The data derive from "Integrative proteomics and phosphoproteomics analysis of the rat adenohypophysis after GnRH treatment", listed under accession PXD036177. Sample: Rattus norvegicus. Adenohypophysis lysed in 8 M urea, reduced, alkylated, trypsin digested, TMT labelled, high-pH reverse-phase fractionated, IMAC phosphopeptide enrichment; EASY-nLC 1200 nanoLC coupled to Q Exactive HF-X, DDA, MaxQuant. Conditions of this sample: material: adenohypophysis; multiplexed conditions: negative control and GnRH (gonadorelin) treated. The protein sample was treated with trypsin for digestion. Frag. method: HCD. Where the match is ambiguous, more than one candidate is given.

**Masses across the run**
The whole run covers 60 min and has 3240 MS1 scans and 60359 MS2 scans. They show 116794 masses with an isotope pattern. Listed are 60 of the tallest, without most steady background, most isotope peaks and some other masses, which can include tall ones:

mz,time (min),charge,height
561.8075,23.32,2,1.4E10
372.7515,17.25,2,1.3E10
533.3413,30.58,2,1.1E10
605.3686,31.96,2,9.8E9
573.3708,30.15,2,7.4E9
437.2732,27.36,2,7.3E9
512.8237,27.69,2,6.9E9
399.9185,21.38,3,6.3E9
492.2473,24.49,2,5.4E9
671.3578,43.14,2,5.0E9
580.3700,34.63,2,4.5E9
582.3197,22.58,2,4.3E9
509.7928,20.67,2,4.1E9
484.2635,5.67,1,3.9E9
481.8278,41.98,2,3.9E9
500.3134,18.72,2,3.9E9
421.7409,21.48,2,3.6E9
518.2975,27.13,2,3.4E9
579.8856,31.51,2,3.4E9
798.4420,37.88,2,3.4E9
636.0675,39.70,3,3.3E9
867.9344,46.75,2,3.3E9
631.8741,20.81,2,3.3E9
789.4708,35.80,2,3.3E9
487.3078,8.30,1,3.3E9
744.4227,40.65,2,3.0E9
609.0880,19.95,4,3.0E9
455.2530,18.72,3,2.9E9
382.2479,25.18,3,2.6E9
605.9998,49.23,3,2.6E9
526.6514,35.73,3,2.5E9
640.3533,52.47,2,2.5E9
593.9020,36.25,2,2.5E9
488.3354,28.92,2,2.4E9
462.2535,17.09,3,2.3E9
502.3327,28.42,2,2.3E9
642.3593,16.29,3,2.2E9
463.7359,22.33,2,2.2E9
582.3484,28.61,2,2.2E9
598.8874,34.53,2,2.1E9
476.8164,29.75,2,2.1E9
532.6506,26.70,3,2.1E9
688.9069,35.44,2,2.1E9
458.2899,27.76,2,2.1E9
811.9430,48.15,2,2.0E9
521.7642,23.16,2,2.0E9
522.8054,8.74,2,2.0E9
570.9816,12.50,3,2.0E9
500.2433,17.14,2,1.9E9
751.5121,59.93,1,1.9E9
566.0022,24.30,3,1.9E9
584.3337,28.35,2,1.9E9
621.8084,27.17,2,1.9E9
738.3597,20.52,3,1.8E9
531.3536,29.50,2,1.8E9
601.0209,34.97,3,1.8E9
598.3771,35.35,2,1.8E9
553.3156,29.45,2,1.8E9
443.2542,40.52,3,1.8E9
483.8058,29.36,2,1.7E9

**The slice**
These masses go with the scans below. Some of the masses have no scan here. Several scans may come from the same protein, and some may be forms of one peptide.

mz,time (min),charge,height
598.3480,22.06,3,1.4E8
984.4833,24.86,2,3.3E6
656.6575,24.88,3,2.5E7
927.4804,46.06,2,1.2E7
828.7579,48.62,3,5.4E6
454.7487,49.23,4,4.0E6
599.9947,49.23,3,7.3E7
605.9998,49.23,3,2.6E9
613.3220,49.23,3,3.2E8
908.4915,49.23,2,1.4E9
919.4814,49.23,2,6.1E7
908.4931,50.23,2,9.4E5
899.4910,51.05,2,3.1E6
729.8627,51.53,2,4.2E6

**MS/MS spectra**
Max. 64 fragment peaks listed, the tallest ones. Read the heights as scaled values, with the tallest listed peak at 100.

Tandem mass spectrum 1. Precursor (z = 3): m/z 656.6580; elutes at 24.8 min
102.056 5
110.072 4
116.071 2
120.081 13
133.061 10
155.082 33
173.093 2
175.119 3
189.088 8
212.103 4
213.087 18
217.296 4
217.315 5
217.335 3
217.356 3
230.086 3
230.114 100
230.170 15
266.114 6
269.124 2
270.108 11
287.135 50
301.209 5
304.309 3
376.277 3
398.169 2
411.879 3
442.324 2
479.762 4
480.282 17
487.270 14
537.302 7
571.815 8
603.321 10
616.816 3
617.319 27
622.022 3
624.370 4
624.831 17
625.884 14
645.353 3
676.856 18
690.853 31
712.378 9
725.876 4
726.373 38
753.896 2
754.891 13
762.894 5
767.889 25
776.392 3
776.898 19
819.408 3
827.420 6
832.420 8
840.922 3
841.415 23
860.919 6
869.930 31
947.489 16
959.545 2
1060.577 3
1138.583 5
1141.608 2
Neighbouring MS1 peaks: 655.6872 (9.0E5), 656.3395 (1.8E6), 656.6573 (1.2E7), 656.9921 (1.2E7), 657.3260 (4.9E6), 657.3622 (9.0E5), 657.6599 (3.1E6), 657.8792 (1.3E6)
Putative peptide: (+229.16)-AADK(+229.16)DNC(+57.02)FATEGPN (near certain, 99%)
Source protein: Albumin (Alb, P02770)
Annotated peaks: immonium E (102.06); immonium F (120.08); y1 (133.06); int GP (155.08); int AT (173.09); y2-H2O (212.10); y2-NH3 (213.09); y2 (230.11); tag ion (230.17); y3-H2O (269.12); y3-NH3 (270.11); y3 (287.14); b1 (301.21); y4-H2O (398.17); b5++ (480.28); b3 (487.27); b6++ (537.30); b7++ (617.32); b8++ (690.85); b9++ (726.37); b10-H2O++ (767.89); b10++ (776.90); b11-H2O++ (832.42); b11++ (841.42); b12-H2O++ (860.92); b12++ (869.93)

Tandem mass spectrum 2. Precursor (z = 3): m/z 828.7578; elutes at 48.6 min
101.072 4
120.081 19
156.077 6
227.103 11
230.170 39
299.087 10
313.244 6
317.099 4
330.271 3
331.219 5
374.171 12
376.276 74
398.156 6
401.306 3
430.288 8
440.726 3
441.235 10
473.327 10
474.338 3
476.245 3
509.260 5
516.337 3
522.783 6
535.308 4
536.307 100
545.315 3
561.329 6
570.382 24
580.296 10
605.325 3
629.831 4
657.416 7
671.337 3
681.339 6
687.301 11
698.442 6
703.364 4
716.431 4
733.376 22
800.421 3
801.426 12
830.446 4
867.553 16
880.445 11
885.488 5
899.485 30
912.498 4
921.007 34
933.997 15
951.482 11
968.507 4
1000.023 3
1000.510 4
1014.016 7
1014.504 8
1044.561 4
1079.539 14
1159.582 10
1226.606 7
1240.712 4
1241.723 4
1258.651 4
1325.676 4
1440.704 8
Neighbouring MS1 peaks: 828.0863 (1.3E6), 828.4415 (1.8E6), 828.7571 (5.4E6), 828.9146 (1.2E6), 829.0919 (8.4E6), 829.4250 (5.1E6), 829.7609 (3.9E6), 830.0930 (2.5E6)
Putative peptide: (+229.16)-TVMGDFAQFVDK(+229.16)C(+47.98)C(+57.02)K(+229.16) (very likely, 90%)
Source protein: Albumin (Alb, P02770)
Annotated peaks: immonium Q (101.07); immonium F (120.08); tag ion (230.17); b1 (331.22); y1 (376.28); b2 (430.29); int K(+229.16)C(+47.98) (509.26); y4++ (522.78); y2 (536.31); b3 (561.33); y5++ (580.30); y6++ (629.83); y3 (687.30); y7++ (703.36); b5 (733.38); b6 (880.45); b12++ (899.49); b7 (951.48); y4 (1044.56); b8 (1079.54); y5 (1159.58); b9 (1226.61); y6 (1258.65); b10 (1325.68); b11 (1440.70)

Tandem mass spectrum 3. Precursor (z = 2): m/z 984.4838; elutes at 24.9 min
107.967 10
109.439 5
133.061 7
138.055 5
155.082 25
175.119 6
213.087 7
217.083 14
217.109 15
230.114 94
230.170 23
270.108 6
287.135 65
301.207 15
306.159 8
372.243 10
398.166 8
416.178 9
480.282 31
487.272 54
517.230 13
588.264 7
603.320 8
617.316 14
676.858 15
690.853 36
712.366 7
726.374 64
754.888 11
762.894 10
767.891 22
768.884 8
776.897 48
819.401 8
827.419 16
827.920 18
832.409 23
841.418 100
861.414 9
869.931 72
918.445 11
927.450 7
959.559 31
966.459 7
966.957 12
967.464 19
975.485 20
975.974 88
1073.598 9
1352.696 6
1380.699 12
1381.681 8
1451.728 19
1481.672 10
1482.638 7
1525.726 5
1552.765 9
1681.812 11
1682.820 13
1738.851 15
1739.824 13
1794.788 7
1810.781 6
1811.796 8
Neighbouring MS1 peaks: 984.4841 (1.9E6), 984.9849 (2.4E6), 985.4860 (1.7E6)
The same neutral mass as scan 1, at another charge and at about the same time. The peaks in common include that scan's b8++, b9++, b10++, b11++, b12++, y1, y2 and y3.
Putative peptide: (+229.16)-AADK(+229.16)DNC(+57.02)FATEGPN (near certain, 99%)
Source protein: Albumin (Alb, P02770)
Annotated peaks: y1 (133.06); int GP (155.08); y2-NH3 (213.09); y2 (230.11); tag ion (230.17); y3-NH3 (270.11); y3 (287.14); b1 (301.21); b2 (372.24); y4-H2O (398.17); y4 (416.18); b3 (487.27); y5 (517.23); y6 (588.26); b7++ (617.32); b8++ (690.85); b9++ (726.37); b10-H2O++ (767.89); b10++ (776.90); b11-H2O++ (832.41); b11++ (841.42); b12-NH3++ (861.41); b12++ (869.93); b13++ (918.45); b5 (959.56); precursor-H2O++ (975.49); precursor-NH3++ (975.97); b6 (1073.60); a8 (1352.70); b8 (1380.70); b9 (1451.73); y11 (1481.67); b10 (1552.77); b11 (1681.81); b11 isotope (1682.82); b12 (1738.85)

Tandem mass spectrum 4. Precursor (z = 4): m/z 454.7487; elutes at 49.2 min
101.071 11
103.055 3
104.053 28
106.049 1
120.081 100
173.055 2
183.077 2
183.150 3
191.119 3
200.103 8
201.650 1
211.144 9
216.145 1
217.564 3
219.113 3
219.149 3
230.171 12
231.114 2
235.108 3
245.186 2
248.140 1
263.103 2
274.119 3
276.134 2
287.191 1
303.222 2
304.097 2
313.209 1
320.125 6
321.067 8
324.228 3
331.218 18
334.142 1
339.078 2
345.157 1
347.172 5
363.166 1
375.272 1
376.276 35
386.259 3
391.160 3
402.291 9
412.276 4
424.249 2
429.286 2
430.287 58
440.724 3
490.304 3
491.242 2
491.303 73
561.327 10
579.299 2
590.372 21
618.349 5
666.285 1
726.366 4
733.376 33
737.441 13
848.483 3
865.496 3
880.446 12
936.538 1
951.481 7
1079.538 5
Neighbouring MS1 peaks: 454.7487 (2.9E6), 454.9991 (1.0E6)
Relative to scan 2, this peptide measures about 668.29 Da lighter. Shared peaks include that scan's b1, b2, b3, b5, b6, b7, b8 and y1. Moved by the same mass: scan 2's y5 to 491.30 (y2 here), y6 to 590.37 (y3 here).
Putative peptide: (+229.16)-TVMGDFAQFVDK(+229.16) (near certain, 99%)
Source protein: Albumin (Alb, P02770)
Annotated peaks: immonium Q (101.07); immonium M (104.05); immonium F (120.08); int GD (173.06); int FA-CO (191.12); int AQ (200.10); int FA (219.11); tag ion (230.17); int DF-CO (235.11); int QF-CO (248.14); int DF (263.10); int QF (276.13); a1 (303.22); int MGD (304.10); int GDF (320.13); b1 (331.22); int DFA (334.14); int FAQ (347.17); y1 (376.28); int GDFA (391.16); a2 (402.29); b2-H2O (412.28); y5-H2O++ (424.25); b2 (430.29); y2 (491.30); b3 (561.33); y3 (590.37); b4 (618.35); b5 (733.38); y4 (737.44); y5 (865.50); b6 (880.45); y6 (936.54); b7 (951.48); b8 (1079.54)

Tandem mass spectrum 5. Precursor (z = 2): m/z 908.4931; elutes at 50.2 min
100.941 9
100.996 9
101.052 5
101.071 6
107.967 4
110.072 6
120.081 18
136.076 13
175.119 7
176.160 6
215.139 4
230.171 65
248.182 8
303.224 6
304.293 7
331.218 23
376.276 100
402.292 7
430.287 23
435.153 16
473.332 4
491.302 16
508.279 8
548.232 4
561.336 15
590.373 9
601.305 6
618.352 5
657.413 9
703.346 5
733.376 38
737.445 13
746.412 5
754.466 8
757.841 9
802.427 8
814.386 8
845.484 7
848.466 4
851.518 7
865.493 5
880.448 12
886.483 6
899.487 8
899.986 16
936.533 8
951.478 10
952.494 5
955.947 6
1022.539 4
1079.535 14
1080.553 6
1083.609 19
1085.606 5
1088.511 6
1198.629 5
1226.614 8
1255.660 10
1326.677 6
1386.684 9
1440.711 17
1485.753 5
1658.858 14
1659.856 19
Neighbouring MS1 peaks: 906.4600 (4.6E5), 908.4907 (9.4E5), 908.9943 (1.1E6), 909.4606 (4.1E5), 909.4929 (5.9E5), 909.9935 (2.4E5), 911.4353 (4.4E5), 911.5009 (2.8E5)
The same neutral mass as scan 4, at another charge. Shared peaks include that scan's b7, b8, y1, y2, y3, y4, y5 and y6.
Putative peptide: (+229.16)-TVMGDFAQFVDK(+229.16) (near certain, 99%)
Source protein: Albumin (Alb, P02770)
Annotated peaks: immonium Q (101.07); immonium F (120.08); tag ion (230.17); a1 (303.22); b1 (331.22); y1 (376.28); a2 (402.29); b2 (430.29); y2 (491.30); b3 (561.34); y3 (590.37); b4 (618.35); b5 (733.38); y4 (737.45); y5-NH3 (848.47); y5 (865.49); b6 (880.45); precursor-H2O++ (899.49); precursor-NH3++ (899.99); y6 (936.53); b7 (951.48); b8 (1079.54); y7 (1083.61); y8 (1198.63); b9 (1226.61); y9 (1255.66); y10 (1386.68); b11 (1440.71); y11 (1485.75)

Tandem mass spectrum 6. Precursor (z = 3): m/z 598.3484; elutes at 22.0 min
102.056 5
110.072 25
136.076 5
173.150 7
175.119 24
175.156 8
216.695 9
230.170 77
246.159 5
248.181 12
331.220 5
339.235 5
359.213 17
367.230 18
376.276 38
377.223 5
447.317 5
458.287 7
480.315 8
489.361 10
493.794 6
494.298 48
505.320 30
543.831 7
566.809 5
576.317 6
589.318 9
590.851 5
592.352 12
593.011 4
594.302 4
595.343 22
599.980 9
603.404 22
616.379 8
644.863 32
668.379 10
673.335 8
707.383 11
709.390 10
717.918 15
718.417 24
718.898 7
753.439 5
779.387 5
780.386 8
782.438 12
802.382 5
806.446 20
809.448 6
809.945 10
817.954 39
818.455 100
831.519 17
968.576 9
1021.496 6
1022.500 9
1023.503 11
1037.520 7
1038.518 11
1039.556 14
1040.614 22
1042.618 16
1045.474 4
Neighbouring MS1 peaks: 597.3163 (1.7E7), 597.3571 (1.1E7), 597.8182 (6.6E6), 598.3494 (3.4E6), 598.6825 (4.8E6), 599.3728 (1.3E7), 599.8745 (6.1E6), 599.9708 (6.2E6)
Putative peptide: (+229.16)-EVGK(+229.16)DVSDEK(+229.16) (near certain, 98%)
Source protein: Citrate synthase, mitochondrial (Cs, Q8VHF5)
Annotated peaks: immonium E (102.06); tag ion (230.17); a1 (331.22); b1 (359.21); y1 (376.28); b2 (458.29); b5++ (494.30); y2 (505.32); b6++ (543.83); precursor-H2O+++ (592.35); b8++ (644.86); y8++ (668.38); y4 (707.38); b9++ (709.39); y9++ (717.92); y9++ isotope (718.42); y5 (806.45)

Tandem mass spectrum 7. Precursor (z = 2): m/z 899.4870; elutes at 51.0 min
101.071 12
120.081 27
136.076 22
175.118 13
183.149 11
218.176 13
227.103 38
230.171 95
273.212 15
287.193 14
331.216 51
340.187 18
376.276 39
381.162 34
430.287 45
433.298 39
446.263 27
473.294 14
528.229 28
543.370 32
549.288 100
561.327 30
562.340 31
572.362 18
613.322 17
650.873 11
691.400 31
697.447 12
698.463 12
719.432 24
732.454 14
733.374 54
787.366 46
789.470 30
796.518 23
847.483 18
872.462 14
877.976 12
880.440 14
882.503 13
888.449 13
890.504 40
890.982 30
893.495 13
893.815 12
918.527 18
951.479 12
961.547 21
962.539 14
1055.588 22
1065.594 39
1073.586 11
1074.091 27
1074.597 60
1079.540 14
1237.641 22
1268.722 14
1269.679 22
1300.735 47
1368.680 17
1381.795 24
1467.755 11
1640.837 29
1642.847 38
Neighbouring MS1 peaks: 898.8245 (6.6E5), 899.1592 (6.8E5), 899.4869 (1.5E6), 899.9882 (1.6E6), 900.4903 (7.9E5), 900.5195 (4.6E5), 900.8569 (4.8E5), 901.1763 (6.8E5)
Relative to scan 4, the neutral mass is about 18.01 Da lighter. Shared peaks include that scan's b1, b2, b3, b5, b6, b7, b8 and y1. Shifted by that mass: that scan's y2 to 473.29, y3 to 572.36, y4 to 719.43, y5 to 847.48, y6 to 918.53.
Putative peptide: (+229.16)-TVMGDFAQFVD(-18.01)K(+229.16) (very likely, 90%)
Source protein: Albumin (Alb, P02770)
Annotated peaks: immonium Q (101.07); immonium F (120.08); tag ion (230.17); b1 (331.22); y1 (376.28); b2 (430.29); y2 (473.29); b3 (561.33); y3 (572.36); y4 (719.43); b5 (733.37); y5 (847.48); b6 (880.44); precursor-NH3++ (890.98); y6 (918.53); b7 (951.48); y7 (1065.59); b8 (1079.54); y9 (1237.64); y10 (1368.68); y11 (1467.76)

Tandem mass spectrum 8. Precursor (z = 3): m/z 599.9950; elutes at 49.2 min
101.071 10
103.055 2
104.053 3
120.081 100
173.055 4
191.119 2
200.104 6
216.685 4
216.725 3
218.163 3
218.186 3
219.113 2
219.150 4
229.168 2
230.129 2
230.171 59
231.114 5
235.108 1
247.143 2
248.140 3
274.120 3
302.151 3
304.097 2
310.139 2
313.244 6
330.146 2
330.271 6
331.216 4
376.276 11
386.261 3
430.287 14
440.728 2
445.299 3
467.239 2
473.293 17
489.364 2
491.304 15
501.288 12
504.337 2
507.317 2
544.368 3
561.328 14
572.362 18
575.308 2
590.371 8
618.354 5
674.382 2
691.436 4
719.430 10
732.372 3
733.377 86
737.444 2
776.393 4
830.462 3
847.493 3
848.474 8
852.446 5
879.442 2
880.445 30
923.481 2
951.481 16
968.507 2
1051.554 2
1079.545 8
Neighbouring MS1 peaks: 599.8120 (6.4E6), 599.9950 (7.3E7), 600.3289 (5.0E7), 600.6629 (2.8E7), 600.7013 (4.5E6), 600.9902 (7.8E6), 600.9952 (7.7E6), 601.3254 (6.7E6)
Putative peptide: unknown

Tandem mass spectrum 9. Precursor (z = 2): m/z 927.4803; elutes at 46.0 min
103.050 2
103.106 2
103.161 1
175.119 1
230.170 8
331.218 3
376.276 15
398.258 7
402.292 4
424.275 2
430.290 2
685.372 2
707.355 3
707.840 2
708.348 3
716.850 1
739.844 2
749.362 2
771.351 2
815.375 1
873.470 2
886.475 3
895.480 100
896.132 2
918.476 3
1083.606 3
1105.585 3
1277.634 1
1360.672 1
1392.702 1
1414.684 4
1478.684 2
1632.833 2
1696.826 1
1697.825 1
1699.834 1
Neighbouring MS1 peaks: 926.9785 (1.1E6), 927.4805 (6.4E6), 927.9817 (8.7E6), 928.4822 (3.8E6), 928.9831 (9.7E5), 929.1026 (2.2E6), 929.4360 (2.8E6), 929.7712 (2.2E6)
Putative peptide: (+229.16)-TVM(+15.99)GDFAQFVDK(+229.16) + a sodium ion in place of a proton (+21.982 Da) (site open) (toss-up, 40%)
Source protein: Albumin (Alb, P02770), if the peptide is right
Annotated peaks: tag ion (230.17); b1 (331.22); y1 (376.28); a2 (402.29); b2 (430.29); b5-CH4SO (707.36); b5 (771.35); precursor-CH4SO++ (895.48); precursor-H2O++ (918.48); y7 (1083.61); y9 (1277.63); y10-CH4SO (1360.67); b11-CH4SO (1414.68); b11 (1478.68)

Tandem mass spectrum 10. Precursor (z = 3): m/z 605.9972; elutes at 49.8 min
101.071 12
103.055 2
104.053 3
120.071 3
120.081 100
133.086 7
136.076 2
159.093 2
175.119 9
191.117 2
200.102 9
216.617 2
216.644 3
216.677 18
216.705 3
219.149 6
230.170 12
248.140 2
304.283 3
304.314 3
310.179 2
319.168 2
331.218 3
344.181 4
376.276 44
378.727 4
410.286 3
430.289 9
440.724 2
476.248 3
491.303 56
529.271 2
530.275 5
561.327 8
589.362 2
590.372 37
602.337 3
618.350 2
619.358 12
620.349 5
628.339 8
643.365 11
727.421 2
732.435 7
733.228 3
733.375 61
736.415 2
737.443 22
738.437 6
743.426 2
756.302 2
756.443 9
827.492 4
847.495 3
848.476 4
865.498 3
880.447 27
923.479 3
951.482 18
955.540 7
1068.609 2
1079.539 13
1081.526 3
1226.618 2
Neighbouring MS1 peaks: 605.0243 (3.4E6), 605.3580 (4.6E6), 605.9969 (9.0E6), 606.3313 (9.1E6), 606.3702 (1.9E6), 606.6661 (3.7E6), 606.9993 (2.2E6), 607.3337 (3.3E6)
Same neutral mass as scan 5, at another charge and at about the same time. Shared peaks include scan 5's b7, b8, b9, y1, y2, y3, y4 and y5.
Putative peptide: (+229.16)-TVMGDFAQFVDK(+229.16) (near certain, 99%)
Source protein: Albumin (Alb, P02770)
Annotated peaks: immonium Q (101.07); immonium M (104.05); immonium F (120.08); int AQ (200.10); tag ion (230.17); b1 (331.22); y1 (376.28); b2 (430.29); y2 (491.30); b3 (561.33); y3 (590.37); b4 (618.35); b5 (733.38); y4 (737.44); y5-H2O (847.50); y5-NH3 (848.48); y5 (865.50); b6 (880.45); b7 (951.48); b8 (1079.54); b9 (1226.62)

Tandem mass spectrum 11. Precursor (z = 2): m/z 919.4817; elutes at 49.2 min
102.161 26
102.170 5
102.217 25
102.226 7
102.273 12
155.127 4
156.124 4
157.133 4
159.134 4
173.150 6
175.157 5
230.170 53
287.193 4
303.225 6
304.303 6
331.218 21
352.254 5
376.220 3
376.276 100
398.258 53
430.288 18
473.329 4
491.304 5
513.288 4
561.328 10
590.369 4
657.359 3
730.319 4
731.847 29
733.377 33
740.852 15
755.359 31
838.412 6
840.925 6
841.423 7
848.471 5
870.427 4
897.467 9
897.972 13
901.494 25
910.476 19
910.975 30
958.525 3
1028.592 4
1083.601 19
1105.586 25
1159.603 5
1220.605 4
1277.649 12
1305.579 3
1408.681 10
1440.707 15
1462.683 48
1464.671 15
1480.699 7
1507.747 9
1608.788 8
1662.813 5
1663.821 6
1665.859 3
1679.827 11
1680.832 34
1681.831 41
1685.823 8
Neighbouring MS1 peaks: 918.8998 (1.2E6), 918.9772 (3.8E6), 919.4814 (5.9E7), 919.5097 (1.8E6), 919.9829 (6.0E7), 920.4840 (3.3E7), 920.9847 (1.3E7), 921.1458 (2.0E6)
Against scan 5, this peptide measures about 21.98 Da heavier. The peaks in common include that scan's b1, b2, b3, b5 and y1. Moved by the same mass: scan 5's b11 to 1462.68, y2 to 513.29, y6 to 958.53, y7 to 1105.59, y8 to 1220.61.
Putative peptide: (+229.16)-TVMGDFAQFVDK(+229.16) plus a sodium ion in place of a proton (+21.982 Da), site not determined (very likely, 90%)
Source protein: Albumin (Alb, P02770)
Annotated peaks: tag ion (230.17); a1 (303.23); b1 (331.22); y1 (376.28); b2 (430.29); y2 (513.29); b3 (561.33); b5 (733.38); precursor-H2O++ (910.48); precursor-NH3++ (910.98); y6 (958.53); y7 (1105.59); y8 (1220.61); y9 (1277.65); y10 (1408.68); b11 (1462.68); y11 (1507.75)

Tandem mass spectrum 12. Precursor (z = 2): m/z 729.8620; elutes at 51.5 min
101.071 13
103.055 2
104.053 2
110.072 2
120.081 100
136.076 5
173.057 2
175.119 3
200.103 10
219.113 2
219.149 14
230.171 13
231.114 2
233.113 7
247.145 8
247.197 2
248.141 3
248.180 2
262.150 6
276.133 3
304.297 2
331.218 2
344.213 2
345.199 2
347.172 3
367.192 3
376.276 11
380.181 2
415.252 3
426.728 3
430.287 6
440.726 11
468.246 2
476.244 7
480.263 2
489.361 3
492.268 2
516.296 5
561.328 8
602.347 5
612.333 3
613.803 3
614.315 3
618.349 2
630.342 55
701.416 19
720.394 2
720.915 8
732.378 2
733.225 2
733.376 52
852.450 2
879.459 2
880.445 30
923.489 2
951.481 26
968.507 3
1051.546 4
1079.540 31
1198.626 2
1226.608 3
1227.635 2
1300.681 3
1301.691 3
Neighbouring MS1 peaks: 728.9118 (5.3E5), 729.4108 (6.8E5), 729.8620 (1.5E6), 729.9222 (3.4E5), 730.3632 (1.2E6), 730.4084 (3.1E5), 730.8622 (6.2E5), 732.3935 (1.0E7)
Against scan 4, this peptide measures about 357.26 Da lighter. The peaks in common include that scan's b1, b2, b3, b4, b5, b6, b7 and b8. Moved by the same mass: scan 4's y3 to 233.11 (y2 here), y4 to 380.18 (y3 here).
Putative peptide: (+229.16)-TVMGDFAQFVD (near certain, 99%)
Source protein: Albumin (Alb, P02770)
Annotated peaks: immonium Q (101.07); immonium M (104.05); immonium F (120.08); int GD (173.06); int AQ (200.10); int FA (219.11); int FV-CO (219.15); tag ion (230.17); int VM (231.11); y2 (233.11); int FV (247.15); int QF-CO (248.14); int QF (276.13); b1 (331.22); int FAQ (347.17); y3 (380.18); b2 (430.29); b3 (561.33); b4 (618.35); b5 (733.38); a6 (852.45); b6 (880.45); a7 (923.49); b7 (951.48); a8 (1051.55); b8 (1079.54); b9 (1226.61)

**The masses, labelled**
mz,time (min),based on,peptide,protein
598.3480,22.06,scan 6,(+229.16)-EVGK(+229.16)DVSDEK(+229.16),Cs
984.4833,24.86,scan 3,(+229.16)-AADK(+229.16)DNC(+57.02)FATEGPN,Alb
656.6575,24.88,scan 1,(+229.16)-AADK(+229.16)DNC(+57.02)FATEGPN,Alb
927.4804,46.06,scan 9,"(+229.16)-TVM(+15.99)GDFAQFVDK(+229.16) and a sodium ion in place of a proton (+21.982 Da), position not fixed by the fragments (only a guess)","Alb, if the peptide is right"
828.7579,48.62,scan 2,(+229.16)-TVMGDFAQFVDK(+229.16)C(+47.98)C(+57.02)K(+229.16),Alb
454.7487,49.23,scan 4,(+229.16)-TVMGDFAQFVDK(+229.16),Alb
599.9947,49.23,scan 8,unlabelled,-
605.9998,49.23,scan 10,(+229.16)-TVMGDFAQFVDK(+229.16),Alb
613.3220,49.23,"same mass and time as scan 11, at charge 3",(+229.16)-TVMGDFAQFVDK(+229.16) with a sodium ion in place of a proton (+21.982 Da) (unlocalised),Alb
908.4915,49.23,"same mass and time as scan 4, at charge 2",(+229.16)-TVMGDFAQFVDK(+229.16),Alb
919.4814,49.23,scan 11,"(+229.16)-TVMGDFAQFVDK(+229.16) plus a sodium ion in place of a proton (+21.982 Da), site not determined",Alb
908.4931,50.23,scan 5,(+229.16)-TVMGDFAQFVDK(+229.16),Alb
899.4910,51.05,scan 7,(+229.16)-TVMGDFAQFVD(-18.01)K(+229.16),Alb
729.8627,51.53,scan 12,(+229.16)-TVMGDFAQFVD,Alb

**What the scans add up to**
- Scans 1, 2, 3, 4, 5, 7, 10, 11 and 12: 4 peptides of Albumin (Alb, P02770). These scans cover residues 570-598 of its 608 residues. Scan 9 may belong here too.